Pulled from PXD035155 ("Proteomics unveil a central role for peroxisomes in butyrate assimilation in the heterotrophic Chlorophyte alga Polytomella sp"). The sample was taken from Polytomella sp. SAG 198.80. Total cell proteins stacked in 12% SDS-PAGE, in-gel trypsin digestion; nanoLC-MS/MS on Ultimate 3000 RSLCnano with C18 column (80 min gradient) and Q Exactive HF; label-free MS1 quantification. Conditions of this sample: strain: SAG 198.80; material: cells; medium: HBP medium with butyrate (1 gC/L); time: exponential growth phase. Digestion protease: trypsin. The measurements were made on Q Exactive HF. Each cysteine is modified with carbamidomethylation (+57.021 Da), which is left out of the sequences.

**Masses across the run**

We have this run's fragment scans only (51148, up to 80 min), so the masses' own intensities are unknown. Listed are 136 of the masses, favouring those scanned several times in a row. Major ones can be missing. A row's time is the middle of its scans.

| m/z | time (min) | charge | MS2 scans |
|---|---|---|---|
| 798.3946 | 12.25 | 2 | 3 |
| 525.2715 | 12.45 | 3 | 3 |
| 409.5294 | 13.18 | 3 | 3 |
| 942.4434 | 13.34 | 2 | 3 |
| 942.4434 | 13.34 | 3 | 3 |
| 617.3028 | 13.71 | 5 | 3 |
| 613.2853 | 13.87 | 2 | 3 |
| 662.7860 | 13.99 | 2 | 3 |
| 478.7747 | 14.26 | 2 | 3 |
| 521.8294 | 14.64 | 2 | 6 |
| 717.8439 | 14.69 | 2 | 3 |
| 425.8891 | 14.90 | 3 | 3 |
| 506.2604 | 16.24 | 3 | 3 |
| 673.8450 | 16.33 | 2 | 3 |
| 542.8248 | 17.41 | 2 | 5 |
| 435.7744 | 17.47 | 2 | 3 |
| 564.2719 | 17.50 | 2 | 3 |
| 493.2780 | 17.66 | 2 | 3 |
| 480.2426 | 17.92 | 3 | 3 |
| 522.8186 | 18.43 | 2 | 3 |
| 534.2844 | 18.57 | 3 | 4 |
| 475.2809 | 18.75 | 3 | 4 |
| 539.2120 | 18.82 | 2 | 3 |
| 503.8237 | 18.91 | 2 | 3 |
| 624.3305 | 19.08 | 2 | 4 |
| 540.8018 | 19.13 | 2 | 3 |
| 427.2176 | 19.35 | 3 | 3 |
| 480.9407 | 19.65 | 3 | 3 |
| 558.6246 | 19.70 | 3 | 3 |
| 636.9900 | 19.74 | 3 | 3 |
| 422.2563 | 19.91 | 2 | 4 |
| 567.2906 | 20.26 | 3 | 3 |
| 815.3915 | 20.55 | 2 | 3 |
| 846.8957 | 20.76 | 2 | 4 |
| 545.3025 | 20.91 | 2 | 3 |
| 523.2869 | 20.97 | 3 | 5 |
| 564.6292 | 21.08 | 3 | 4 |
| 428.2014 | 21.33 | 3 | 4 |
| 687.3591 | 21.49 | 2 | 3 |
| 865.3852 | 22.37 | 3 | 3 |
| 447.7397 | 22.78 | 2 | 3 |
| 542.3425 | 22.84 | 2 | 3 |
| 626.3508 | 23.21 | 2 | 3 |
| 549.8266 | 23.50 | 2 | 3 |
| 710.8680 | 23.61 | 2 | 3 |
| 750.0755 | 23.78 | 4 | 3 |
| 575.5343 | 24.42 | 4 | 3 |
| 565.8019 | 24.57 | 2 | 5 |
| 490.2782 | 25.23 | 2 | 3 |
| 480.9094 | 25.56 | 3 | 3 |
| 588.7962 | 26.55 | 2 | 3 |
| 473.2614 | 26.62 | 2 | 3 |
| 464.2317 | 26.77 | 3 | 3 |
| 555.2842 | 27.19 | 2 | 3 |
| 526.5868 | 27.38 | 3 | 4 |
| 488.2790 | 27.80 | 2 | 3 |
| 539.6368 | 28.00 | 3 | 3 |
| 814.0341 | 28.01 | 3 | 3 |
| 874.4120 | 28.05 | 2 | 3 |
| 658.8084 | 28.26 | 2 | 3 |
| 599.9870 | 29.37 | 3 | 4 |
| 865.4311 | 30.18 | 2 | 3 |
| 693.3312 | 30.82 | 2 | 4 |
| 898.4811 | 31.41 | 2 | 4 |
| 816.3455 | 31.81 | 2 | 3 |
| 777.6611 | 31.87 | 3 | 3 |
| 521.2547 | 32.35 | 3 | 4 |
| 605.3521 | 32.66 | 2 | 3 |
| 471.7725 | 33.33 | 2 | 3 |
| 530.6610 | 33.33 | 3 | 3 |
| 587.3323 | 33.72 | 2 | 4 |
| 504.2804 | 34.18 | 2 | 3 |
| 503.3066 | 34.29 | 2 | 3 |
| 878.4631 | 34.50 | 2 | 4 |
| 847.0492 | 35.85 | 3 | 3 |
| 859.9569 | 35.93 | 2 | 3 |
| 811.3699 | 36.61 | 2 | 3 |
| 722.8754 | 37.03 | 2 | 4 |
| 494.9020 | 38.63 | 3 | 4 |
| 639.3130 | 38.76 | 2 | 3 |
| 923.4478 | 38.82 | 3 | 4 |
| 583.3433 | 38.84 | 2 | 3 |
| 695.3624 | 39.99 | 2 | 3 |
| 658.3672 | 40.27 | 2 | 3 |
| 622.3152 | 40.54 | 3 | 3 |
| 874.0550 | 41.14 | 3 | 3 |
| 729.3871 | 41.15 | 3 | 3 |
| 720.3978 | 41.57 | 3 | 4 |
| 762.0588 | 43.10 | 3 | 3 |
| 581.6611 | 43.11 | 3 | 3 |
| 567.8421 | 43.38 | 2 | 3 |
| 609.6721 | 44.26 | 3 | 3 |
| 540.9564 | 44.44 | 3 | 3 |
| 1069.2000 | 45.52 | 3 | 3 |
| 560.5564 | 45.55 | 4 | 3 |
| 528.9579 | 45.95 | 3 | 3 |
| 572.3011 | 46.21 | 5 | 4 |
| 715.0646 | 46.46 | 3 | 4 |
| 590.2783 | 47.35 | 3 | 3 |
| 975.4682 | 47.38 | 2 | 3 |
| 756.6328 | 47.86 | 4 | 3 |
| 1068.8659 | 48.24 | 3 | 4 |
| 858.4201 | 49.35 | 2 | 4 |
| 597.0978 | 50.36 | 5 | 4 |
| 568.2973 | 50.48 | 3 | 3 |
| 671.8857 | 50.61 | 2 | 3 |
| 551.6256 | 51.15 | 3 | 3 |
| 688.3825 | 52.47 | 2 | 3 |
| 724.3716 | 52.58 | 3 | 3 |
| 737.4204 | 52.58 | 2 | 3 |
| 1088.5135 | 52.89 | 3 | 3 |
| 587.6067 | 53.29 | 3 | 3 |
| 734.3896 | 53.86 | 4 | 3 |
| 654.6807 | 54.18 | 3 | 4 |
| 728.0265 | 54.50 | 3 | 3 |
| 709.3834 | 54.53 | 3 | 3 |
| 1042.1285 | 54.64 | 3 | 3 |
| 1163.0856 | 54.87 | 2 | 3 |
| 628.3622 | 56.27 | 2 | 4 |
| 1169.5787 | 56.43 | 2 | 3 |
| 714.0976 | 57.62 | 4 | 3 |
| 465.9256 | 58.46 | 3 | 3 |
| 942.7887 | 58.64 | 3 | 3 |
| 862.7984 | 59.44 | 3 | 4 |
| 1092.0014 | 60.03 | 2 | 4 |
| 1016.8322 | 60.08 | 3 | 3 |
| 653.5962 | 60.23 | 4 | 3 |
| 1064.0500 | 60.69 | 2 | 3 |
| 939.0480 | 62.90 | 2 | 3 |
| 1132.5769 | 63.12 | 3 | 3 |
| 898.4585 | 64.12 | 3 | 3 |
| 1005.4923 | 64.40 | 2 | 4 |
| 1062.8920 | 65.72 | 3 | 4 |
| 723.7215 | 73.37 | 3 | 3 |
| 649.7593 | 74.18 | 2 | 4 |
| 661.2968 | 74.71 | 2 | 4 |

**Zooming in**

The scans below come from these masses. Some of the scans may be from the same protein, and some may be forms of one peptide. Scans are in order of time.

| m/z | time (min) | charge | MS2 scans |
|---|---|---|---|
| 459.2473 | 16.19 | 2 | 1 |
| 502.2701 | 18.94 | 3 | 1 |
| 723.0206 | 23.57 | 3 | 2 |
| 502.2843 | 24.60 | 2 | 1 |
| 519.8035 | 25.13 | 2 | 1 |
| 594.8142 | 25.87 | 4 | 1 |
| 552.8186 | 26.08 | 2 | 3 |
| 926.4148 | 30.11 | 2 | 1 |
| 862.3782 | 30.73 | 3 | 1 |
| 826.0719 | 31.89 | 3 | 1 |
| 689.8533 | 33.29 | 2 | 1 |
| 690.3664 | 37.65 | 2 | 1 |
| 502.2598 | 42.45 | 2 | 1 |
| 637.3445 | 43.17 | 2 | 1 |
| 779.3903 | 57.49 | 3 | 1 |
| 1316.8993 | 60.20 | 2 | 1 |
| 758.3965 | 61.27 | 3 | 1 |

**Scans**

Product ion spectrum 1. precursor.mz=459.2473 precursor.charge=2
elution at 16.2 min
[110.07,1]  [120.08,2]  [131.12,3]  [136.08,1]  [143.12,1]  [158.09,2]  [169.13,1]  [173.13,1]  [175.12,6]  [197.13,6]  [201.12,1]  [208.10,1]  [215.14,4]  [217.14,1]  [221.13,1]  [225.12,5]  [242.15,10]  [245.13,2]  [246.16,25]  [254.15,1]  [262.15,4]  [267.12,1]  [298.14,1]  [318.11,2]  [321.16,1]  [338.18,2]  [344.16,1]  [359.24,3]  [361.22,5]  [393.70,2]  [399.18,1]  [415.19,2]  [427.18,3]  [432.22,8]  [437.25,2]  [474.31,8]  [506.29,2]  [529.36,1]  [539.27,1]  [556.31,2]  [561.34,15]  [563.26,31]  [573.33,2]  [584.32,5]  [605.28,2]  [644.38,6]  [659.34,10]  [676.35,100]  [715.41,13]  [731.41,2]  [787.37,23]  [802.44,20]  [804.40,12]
Ion assignments: y1 at 175.12, y2 at 246.16, y4 at 432.22, y5 at 563.26, y6 at 676.35, y7 at 804.40, b2 at 242.15, y1-17 at 158.09, y3-17 at 344.16, y4-17 at 415.19, y4-17(2+) at 208.10, y7-17 at 787.37, y7-18(2+) at 393.70, b2-17 at 225.12, int(MAD) at 318.11
First choice: IQIMADAR (very high, 99%)
From: Lysine--tRNA ligase (PPAR00522_LOCUS17326, A0A7S0YMZ5, Polytomella parva)

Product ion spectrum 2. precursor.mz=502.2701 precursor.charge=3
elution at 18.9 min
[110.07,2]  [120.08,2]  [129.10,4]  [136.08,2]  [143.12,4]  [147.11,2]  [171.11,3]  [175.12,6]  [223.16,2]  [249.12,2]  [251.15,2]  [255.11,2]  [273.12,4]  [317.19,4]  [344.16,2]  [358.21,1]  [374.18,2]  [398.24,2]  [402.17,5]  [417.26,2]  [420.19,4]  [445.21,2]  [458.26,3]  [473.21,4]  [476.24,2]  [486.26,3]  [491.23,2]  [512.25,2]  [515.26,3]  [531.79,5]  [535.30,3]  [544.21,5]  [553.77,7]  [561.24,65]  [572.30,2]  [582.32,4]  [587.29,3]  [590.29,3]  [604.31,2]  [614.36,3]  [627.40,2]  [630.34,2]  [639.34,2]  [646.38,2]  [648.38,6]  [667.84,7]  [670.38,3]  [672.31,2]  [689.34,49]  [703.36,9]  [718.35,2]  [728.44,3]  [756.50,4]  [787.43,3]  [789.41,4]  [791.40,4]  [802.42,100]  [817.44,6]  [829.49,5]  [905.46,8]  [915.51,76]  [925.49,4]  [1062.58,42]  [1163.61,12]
Ion assignments: no ion series assigned
First choice: no reliable match

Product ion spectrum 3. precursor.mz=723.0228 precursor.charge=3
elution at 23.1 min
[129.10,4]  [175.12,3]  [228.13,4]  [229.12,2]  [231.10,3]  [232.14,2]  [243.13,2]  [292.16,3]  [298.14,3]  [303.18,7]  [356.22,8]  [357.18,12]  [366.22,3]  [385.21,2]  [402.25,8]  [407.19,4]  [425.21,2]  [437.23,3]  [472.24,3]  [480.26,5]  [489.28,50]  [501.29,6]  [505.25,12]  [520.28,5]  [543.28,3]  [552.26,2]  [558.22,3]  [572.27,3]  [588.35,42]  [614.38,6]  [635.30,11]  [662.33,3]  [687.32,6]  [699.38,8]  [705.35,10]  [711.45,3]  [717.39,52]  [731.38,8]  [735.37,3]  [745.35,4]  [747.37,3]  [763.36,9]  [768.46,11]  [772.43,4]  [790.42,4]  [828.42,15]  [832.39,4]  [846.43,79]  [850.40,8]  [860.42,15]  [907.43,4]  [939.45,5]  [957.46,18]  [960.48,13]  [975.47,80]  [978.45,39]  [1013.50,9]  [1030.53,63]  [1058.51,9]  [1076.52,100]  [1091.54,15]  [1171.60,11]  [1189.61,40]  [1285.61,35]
Ion assignments: y1 at 175.12, y2 at 232.14, y3 at 303.18, y4 at 402.25, y5 at 489.28, y6 at 588.35, y7 at 717.39, y8 at 846.43, y9 at 975.47, y10 at 1076.52, y11 at 1189.61, b2 at 292.16, b3 at 407.19, b4 at 520.28, b5 at 635.30, b7 at 763.36, b8 at 850.40, b9 at 978.45, b10 at 1091.54, y7-18 at 699.38, y8-18 at 828.42, y9-18 at 957.46, y10-18 at 1058.51, y11-18 at 1171.60, b7-18 at 745.35, b8-18 at 832.39, a7 at 735.37, int(VAG) at 228.13, int(DI) at 229.12, int(TE) at 231.10, int(IDAG) at 357.18, int(KDID) at 472.24
First choice: YKDIDAGSQLTEEEVSVAGR (very high, 99%)
From: Lysine--tRNA ligase (PPAR00522_LOCUS17326, A0A7S0YMZ5, Polytomella parva)

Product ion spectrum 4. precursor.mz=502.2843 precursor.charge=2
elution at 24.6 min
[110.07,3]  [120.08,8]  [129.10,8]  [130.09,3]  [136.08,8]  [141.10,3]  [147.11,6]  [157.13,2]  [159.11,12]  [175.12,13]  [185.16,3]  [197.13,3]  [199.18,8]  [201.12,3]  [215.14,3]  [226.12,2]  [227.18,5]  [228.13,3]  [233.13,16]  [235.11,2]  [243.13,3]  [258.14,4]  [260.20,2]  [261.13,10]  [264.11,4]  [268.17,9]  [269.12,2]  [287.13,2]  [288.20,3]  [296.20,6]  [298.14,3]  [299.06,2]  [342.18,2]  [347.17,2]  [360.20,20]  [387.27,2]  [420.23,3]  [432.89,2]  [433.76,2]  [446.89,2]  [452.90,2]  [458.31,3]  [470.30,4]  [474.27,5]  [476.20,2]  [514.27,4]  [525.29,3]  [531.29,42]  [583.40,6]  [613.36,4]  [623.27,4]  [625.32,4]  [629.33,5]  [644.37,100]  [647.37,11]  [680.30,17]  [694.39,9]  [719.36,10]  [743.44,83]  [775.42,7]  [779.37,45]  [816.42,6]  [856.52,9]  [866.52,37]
Ion assignments: y1 at 175.12, y4 at 474.27, y5 at 531.29, y6 at 644.37, y7 at 743.44, y8 at 856.52, b2 at 261.13, b3 at 360.20, y2-17 at 287.13, y5-17 at 514.27, b2-64 at 197.13, b3-64 at 296.20, b3-18 at 342.18, a2 at 233.13, int(LE-28) at 215.14, int(IGG) at 228.13, int(LE) at 243.13
First choice: M[Oxidation]LVIGGLER (very high, 99%)
From: Lysine--tRNA ligase (PPAR00522_LOCUS17326, A0A7S0YMZ5, Polytomella parva)

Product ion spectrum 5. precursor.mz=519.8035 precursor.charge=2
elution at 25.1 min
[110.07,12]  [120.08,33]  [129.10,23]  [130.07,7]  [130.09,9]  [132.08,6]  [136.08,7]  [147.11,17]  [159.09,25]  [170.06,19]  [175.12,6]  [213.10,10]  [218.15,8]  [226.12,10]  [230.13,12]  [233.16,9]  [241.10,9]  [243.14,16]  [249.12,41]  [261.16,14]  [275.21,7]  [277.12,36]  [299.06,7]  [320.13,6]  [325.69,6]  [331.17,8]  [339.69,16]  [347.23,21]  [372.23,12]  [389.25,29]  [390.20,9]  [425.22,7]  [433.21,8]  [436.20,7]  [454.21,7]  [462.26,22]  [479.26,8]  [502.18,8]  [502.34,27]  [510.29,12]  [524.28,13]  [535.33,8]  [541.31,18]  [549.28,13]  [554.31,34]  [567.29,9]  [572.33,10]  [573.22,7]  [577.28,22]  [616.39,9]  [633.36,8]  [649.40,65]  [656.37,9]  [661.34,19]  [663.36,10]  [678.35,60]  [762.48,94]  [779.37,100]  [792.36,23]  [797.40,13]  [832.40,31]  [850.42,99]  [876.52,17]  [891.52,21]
Ion assignments: y1 at 147.11, y2 at 275.21, y3 at 389.25, y4 at 502.34, y5 at 649.40, y6 at 762.48, y7 at 891.52, b2 at 277.12, b3 at 390.20, y1-18 at 129.10, y1-17 at 130.09, y3-17 at 372.23, a2 at 249.12, imm(F) at 120.08
First choice: FELFINKK (very high, 99%)
From: Lysine--tRNA ligase (PPAR00522_LOCUS17326, A0A7S0YMZ5, Polytomella parva)

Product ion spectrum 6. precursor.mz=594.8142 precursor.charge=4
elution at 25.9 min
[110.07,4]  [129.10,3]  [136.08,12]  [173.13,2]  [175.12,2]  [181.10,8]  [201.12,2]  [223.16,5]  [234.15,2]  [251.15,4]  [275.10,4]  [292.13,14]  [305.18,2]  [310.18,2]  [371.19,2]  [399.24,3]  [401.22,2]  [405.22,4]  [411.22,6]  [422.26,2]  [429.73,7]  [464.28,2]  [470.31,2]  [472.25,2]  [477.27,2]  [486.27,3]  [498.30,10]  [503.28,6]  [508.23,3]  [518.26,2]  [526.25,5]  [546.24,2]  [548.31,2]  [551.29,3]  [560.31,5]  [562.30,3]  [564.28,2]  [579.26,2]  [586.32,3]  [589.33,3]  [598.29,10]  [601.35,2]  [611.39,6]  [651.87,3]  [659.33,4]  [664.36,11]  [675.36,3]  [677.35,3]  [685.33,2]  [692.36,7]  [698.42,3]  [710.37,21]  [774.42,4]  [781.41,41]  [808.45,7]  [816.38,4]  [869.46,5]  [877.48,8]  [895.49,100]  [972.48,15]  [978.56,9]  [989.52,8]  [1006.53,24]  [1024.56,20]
Ion assignments: y4 at 464.28, y5 at 601.35, y5(3+) at 201.12, y9 at 1024.56, y17(2+) at 989.52, b3 at 399.24, b4 at 498.30, b5 at 611.39, b6 at 698.42, y1-18 at 129.10, y9-18 at 1006.53, a4 at 470.31, imm(H) at 110.07
First choice: RLEVLSPCLHM[Oxidation]PPTQHFGLK (high, 90%)
From: Lysine--tRNA ligase (PPAR00522_LOCUS17326, A0A7S0YMZ5, Polytomella parva)

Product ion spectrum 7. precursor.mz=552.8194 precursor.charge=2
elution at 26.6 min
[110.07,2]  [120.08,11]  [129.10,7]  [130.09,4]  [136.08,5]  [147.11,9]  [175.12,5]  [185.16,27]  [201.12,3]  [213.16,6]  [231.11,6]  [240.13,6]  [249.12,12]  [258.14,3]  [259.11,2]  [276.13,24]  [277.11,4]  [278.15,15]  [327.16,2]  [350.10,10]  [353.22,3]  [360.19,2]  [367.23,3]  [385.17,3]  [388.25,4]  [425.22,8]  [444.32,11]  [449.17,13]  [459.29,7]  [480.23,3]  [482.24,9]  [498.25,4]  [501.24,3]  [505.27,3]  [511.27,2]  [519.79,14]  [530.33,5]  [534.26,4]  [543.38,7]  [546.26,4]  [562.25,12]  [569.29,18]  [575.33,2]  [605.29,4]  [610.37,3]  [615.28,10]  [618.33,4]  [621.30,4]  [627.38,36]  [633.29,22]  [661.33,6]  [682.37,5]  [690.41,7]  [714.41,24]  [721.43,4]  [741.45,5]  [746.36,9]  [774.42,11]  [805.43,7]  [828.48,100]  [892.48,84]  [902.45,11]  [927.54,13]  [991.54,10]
Ion assignments: y1 at 147.11, y4 at 444.32, y5 at 543.38, y8 at 892.48, y9 at 991.54, b2 at 213.16, b5 at 562.25, y1-18 at 129.10, y1-17 at 130.09, y7-64 at 741.45, y8-64 at 828.48, y9-64 at 927.54, a2 at 185.16, a5 at 534.26, int(SDM[Oxidation]) at 350.10, int(M[Oxidation]VL) at 360.19, int(VSDM[Oxidation]) at 449.17
First choice: LVSDM[Oxidation]VLAIK (very high, 99%)
From: Lysine--tRNA ligase (PPAR00522_LOCUS17326, A0A7S0YMZ5, Polytomella parva)
Probable co-eluting peptide: EFLSPAALQK (2+), giving y3 at 388.25, y4 at 459.29, y5 at 530.33, y6 at 627.38, y7 at 714.41

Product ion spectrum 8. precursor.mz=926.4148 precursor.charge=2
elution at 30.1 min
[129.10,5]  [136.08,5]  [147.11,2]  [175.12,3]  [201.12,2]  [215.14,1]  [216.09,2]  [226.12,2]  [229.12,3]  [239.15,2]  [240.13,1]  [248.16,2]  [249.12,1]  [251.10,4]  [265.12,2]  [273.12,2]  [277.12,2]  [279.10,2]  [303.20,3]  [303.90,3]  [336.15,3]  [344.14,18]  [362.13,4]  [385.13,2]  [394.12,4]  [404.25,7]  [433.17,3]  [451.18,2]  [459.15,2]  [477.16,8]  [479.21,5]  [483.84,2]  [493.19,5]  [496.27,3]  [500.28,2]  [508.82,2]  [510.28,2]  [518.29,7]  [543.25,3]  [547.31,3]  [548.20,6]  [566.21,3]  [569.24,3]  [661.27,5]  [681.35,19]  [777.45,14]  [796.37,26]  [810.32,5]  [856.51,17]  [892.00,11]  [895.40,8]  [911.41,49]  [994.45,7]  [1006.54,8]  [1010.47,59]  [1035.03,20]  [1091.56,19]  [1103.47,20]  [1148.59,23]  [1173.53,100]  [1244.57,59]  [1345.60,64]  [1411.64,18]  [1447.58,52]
Ion assignments: y1 at 147.11, y3 at 303.20, y4 at 404.25, y5 at 518.29, y6 at 681.35, y7 at 796.37, y8 at 911.41, y9 at 1010.47, y10 at 1173.53, y11 at 1244.57, b2 at 229.12, b3 at 344.14, y1-18 at 129.10, y5-18 at 500.28, b6-18 at 661.27, a2 at 201.12, int(NT) at 216.09, int(DY-28) at 251.10, int(YT) at 265.12, int(NTG) at 273.12, int(DY) at 279.10, int(YTA) at 336.15, int(DDY) at 394.12, int(YVDD) at 493.19, imm(Y) at 136.08
First choice: LDDYTAYVDDYNTGVK (very high, 99%)
From: Uncharacterized protein (PPAR00522_LOCUS10673, A0A7S0UX02, Polytomella parva)

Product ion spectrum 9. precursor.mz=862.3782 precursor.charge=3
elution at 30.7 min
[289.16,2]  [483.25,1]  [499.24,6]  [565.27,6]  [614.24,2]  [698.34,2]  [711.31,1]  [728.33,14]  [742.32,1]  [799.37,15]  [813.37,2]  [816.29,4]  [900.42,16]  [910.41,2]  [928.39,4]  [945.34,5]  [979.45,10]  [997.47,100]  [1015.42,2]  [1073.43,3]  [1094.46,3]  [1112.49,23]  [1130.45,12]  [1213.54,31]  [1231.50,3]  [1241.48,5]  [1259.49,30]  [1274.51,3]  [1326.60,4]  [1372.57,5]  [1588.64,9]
Ion assignments: y2 at 289.16, y4 at 565.27, y5 at 728.33, y6 at 799.37, y7 at 900.42, y8 at 997.47, y8(2+) at 499.24, y9 at 1112.49, y10 at 1213.54, b5 at 483.25, b7 at 698.34, b8 at 813.37, b9 at 928.39, b10 at 1015.42, b11 at 1130.45, b12 at 1259.49, b13 at 1372.57, b15 at 1588.64, y5-17 at 711.31, y8-18 at 979.45, b12-18 at 1241.48, a12 at 1231.50, int(PASQDD) at 614.24
First choice: ADKPASQDDSDEITDPTAYFENR (very high, 99%)
From: Lysine--tRNA ligase (PPAR00522_LOCUS17326, A0A7S0YMZ5, Polytomella parva)

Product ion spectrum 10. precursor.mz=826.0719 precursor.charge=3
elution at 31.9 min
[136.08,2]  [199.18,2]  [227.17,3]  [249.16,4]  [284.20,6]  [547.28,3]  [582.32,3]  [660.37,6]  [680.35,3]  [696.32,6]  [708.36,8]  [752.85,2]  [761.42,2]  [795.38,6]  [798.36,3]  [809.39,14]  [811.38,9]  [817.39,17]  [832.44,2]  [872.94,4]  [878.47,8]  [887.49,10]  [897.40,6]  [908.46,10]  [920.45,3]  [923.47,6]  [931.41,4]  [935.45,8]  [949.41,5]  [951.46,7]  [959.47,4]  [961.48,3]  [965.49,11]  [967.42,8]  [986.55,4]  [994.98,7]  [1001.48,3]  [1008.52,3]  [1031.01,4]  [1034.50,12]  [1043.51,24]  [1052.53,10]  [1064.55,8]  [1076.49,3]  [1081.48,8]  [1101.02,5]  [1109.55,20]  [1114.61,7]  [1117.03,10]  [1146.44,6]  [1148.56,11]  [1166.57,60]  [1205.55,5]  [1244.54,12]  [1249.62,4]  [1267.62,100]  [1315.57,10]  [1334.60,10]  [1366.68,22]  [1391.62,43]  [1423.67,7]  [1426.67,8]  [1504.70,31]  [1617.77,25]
Ion assignments: y5 at 547.28, y6 at 660.37, y8 at 887.49, y9 at 986.55, y10 at 1114.61, y16(2+) at 872.94, y17(2+) at 923.47, y20(2+) at 1031.01, y22(2+) at 1117.03
First choice: LEGDGSATANDSDKQVNLLSDLGR via the M+1 peak (high, 90%)
From: DNA-directed RNA polymerase subunit (PPAR00522_LOCUS10143, A0A6U0VHR6, Polytomella parva)

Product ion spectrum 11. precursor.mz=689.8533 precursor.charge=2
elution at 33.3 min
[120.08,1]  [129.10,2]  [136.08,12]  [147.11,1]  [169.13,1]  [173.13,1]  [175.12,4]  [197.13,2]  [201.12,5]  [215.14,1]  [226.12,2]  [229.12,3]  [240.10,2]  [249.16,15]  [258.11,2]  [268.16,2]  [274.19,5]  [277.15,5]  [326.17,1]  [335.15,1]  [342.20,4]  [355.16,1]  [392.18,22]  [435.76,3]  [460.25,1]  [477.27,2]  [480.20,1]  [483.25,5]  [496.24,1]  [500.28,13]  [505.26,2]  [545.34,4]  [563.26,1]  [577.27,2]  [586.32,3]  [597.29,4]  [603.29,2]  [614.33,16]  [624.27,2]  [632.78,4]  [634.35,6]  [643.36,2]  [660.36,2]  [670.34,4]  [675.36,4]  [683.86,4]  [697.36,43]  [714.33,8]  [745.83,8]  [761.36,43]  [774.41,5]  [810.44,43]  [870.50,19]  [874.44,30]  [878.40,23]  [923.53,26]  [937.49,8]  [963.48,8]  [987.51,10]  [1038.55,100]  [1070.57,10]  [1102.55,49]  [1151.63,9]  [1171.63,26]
Ion assignments: y1 at 175.12, y2 at 274.19, y4 at 500.28, y5 at 614.33, y6 at 761.36, y7 at 874.44, y8 at 987.51, y9 at 1102.55, b2 at 277.15, b3 at 392.18, b4 at 505.26, y4-17 at 483.25, y5-17 at 597.29, y6-64 at 697.36, y7-64 at 810.44, y8-64 at 923.53, y9-64 at 1038.55, a2 at 249.16, a4 at 477.27, int(PEV) at 326.17, int(LDL) at 342.20, imm(Y) at 136.08
First choice: YLDLIM[Oxidation]NPEVR (very high, 99%)
From: Lysine--tRNA ligase (PPAR00522_LOCUS17326, A0A7S0YMZ5, Polytomella parva)

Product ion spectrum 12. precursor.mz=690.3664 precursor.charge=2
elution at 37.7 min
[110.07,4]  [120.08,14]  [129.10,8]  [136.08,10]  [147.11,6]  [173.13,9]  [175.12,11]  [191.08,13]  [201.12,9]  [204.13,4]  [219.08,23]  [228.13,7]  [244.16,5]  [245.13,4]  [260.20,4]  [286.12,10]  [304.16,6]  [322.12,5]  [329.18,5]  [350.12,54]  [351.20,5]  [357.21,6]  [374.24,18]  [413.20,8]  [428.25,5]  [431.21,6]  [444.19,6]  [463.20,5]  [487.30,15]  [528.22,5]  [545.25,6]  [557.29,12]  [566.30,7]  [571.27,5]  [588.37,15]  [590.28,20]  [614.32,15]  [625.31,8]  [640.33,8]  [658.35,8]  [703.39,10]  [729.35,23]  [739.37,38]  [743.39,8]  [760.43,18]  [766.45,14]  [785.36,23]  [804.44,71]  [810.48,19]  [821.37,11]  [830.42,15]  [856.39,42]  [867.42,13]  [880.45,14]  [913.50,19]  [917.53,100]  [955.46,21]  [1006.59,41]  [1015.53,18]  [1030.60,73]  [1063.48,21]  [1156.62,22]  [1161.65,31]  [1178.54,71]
Ion assignments: y1 at 147.11, y2 at 260.20, y3 at 374.24, y5 at 588.37, y6 at 703.39, y7 at 804.44, y8 at 917.53, y9 at 1030.60, y10 at 1161.65, b2 at 219.08, b3 at 350.12, b4 at 463.20, y1-18 at 129.10, y3-17 at 357.21, b3-64 at 286.12, a2 at 191.08, a3 at 322.12, int(TIN) at 329.18, int(LTDT) at 431.21
First choice: M[Oxidation]AMLLTDTINIK (very high, 99%)
From: Lysine--tRNA ligase (PPAR00522_LOCUS17326, A0A7S0YMZ5, Polytomella parva)

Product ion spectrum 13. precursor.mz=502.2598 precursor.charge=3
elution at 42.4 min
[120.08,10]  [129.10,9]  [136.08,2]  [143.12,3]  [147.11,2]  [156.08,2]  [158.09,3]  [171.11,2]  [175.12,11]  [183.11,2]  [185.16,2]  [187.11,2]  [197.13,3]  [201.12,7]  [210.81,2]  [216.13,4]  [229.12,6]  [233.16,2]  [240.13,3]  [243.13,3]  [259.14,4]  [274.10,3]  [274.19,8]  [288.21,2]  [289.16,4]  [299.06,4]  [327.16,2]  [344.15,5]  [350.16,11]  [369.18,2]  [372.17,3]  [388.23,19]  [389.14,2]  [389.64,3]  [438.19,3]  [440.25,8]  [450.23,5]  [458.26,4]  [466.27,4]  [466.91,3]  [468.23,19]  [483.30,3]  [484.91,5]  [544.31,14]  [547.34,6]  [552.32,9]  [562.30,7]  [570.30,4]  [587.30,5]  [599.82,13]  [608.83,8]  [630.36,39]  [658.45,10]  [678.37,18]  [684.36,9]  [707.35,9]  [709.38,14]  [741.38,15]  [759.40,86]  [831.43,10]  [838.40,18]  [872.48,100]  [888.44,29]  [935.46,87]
Ion assignments: y1 at 175.12, y4 at 547.34, y5 at 678.37, y6 at 838.40, y7 at 935.46, y7(2+) at 468.23, b2 at 229.12, y1-17 at 158.09, a2 at 201.12, int(DLD) at 344.15, imm(F) at 120.08
First choice: IDLDLPCMFKPR (very high, 99%)
From: DNA-directed RNA polymerase subunit (PPAR00522_LOCUS10143, A0A6U0VHR6, Polytomella parva)

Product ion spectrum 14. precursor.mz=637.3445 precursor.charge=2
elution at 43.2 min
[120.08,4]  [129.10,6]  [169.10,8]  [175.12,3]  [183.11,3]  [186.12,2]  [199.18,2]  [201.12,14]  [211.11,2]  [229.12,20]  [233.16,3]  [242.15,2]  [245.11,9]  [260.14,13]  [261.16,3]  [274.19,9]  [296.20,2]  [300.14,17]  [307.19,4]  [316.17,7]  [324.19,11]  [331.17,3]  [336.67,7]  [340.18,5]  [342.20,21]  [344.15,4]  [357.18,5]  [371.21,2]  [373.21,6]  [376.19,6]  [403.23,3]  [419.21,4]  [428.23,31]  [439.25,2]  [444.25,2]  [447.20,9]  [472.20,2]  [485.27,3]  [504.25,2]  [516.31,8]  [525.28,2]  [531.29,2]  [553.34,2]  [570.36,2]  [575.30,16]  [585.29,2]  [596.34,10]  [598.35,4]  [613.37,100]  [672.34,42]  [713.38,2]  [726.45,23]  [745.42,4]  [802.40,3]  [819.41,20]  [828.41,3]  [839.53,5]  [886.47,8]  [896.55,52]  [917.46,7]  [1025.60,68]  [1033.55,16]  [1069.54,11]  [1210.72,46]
Ion assignments: y2 at 245.11, y3 at 373.21, y4 at 504.25, y6 at 672.34, y6(2+) at 336.67, y7 at 819.41, b2 at 229.12, b3 at 342.20, b2-18 at 211.11, b3-18 at 324.19, a2 at 201.12, int(PAM) at 300.14, int(FPA) at 316.17, int(PAMK) at 428.23, int(FPAM) at 447.20, imm(F) at 120.08
First choice: EVLLFPAMKPE (very high, 99%)
From: Lysine--tRNA ligase (PPAR00522_LOCUS17326, A0A7S0YMZ5, Polytomella parva)

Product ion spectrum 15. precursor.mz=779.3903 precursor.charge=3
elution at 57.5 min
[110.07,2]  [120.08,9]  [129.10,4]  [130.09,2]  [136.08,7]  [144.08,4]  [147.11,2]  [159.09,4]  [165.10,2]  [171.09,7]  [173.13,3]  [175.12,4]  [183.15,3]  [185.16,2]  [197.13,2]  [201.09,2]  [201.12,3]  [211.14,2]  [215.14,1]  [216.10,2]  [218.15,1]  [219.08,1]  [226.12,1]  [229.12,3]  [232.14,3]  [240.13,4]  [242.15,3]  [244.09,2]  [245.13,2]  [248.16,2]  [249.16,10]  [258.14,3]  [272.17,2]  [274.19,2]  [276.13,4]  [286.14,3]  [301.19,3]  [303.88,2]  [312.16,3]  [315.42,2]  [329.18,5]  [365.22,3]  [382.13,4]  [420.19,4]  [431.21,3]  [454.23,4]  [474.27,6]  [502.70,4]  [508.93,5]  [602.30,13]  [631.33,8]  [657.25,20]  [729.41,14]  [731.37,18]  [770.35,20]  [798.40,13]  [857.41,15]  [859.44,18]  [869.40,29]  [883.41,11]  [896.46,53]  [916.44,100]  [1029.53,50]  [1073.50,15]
Ion assignments: y1 at 175.12, y2 at 232.14, y4 at 474.27, y6 at 731.37, y7 at 859.44, y8 at 916.44, y9 at 1029.53, b3 at 258.14, b3-18 at 240.13, b5-18 at 454.23, int(SQI) at 329.18, imm(F) at 120.08
First choice: GSLVN[Deamidated]FSQISCLLGQQELEGR (low, 60%); or GSLVNFSQ[Deamidated]ISCLLGQQELEGR (very low, 15%); or GSLVNFSQISCLLGQQELEGR via the M+1 peak (very low, 15%)
Either deamidation, or the instrument picked a heavier isotope.
From: DNA-directed RNA polymerase subunit (PPAR00522_LOCUS10143, A0A6U0VHR6, Polytomella parva)

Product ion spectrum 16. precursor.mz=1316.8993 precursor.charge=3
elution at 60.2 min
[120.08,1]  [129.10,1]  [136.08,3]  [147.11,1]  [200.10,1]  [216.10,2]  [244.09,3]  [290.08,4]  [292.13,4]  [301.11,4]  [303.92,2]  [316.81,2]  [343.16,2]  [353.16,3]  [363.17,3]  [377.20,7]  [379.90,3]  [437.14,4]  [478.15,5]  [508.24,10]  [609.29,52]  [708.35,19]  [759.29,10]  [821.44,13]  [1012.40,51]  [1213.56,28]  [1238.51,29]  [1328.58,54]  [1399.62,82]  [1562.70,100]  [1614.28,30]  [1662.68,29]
Ion assignments: y1 at 147.11, y3 at 377.20, y4 at 508.24, y5 at 609.29, y6 at 708.35, y7 at 821.44, y10 at 1213.56, y11 at 1328.58, y12 at 1399.62, y13 at 1562.70, b2 at 244.09, b3 at 301.11, b9 at 1012.40, b11 at 1238.51, y1-18 at 129.10, a2 at 216.10, int(QA) at 200.10, int(CE) at 290.08, int(YQ) at 292.13, int(NDL) at 343.16, int(YQA) at 363.17, int(CEF) at 437.14, imm(F) at 120.08, imm(Y) at 136.08
First choice: NEGIDMTHNPEFTTCEFYQAYADYNDLVTMTEK via the M+1 peak (high, 90%)
From: Lysine--tRNA ligase (PPAR00522_LOCUS17326, A0A7S0YMZ5, Polytomella parva)

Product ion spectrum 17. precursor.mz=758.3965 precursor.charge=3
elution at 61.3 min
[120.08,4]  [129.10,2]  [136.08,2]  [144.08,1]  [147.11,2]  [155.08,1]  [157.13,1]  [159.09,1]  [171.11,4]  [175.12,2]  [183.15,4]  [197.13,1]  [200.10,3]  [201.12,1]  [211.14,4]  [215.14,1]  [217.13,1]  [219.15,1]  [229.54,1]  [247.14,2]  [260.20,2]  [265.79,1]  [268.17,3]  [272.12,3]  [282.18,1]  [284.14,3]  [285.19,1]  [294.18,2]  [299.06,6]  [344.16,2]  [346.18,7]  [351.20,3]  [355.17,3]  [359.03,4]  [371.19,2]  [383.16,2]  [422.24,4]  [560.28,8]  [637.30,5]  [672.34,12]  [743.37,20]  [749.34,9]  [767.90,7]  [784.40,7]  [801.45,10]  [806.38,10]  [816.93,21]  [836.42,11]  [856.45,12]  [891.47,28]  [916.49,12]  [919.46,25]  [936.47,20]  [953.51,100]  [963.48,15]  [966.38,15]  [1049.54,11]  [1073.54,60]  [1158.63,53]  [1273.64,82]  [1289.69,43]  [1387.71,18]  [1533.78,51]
Ion assignments: y1 at 175.12, y3 at 346.18, y5 at 560.28, y7 at 801.45, y8 at 916.49, y10 at 1158.63, y11 at 1273.64, y13 at 1533.78, y14(2+) at 816.93, b2 at 171.11, y5-17(2+) at 272.12, imm(F) at 120.08
First choice: VAAQDGVVFIDEIDKIVDGNR (very high, 99%)
From: Clp ATPase C-terminal domain-containing protein (PPAR00522_LOCUS17957, A0A7S0YNU9, Polytomella parva)

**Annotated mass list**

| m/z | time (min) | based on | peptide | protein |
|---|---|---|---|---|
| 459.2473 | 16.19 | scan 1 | IQIMADAR | Lysine--tRNA ligase (A0A7S0YMZ5) |
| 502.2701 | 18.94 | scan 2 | no label | - |
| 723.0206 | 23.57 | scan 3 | YKDIDAGSQLTEEEVSVAGR | Lysine--tRNA ligase (A0A7S0YMZ5) |
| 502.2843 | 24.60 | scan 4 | M[Oxidation]LVIGGLER | Lysine--tRNA ligase (A0A7S0YMZ5) |
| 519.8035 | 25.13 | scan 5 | FELFINKK | Lysine--tRNA ligase (A0A7S0YMZ5) |
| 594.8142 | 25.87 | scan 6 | RLEVLSPCLHM[Oxidation]PPTQHFGLK | Lysine--tRNA ligase (A0A7S0YMZ5) |
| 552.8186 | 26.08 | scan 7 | LVSDM[Oxidation]VLAIK | Lysine--tRNA ligase (A0A7S0YMZ5) |
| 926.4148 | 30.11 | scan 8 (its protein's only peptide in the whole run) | LDDYTAYVDDYNTGVK | Uncharacterized protein (A0A7S0UX02) (rests on one peptide) |
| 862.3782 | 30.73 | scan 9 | ADKPASQDDSDEITDPTAYFENR | Lysine--tRNA ligase (A0A7S0YMZ5) |
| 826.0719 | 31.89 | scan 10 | LEGDGSATANDSDKQVNLLSDLGR via the M+1 peak | DNA-directed RNA polymerase subunit (A0A6U0VHR6) |
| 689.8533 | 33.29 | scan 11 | YLDLIM[Oxidation]NPEVR | Lysine--tRNA ligase (A0A7S0YMZ5) |
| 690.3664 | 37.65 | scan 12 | M[Oxidation]AMLLTDTINIK | Lysine--tRNA ligase (A0A7S0YMZ5) |
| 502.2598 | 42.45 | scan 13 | IDLDLPCMFKPR | DNA-directed RNA polymerase subunit (A0A6U0VHR6) |
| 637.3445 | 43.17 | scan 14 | EVLLFPAMKPE | Lysine--tRNA ligase (A0A7S0YMZ5) |
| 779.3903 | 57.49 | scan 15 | GSLVN[Deamidated]FSQISCLLGQQELEGR (uncertain) | DNA-directed RNA polymerase subunit (A0A6U0VHR6) |
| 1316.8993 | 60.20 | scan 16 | NEGIDMTHNPEFTTCEFYQAYADYNDLVTMTEK via the M+1 peak | Lysine--tRNA ligase (A0A7S0YMZ5) |
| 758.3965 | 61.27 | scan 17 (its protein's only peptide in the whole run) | VAAQDGVVFIDEIDKIVDGNR | Clp ATPase C-terminal domain-containing protein (A0A7S0YNU9) (rests on one peptide) |

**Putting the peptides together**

- Scans 1, 3, 4, 5, 6, 7, 9, 11, 12, 14 and 16: 11 peptides of Lysine--tRNA ligase (PPAR00522_LOCUS17326, A0A7S0YMZ5, Polytomella parva). These scans cover residues 116-138, 170-189, 212-219, 261-280, 290-300, 365-373, 383-425, 543-550 and 611-633 of its 633 residues.
- Scans 10, 13 and 15: 3 peptides of DNA-directed RNA polymerase subunit (PPAR00522_LOCUS10143, A0A6U0VHR6, Polytomella parva). These scans cover residues 427-450, 773-784 and 1056-1076 of its 1588 residues.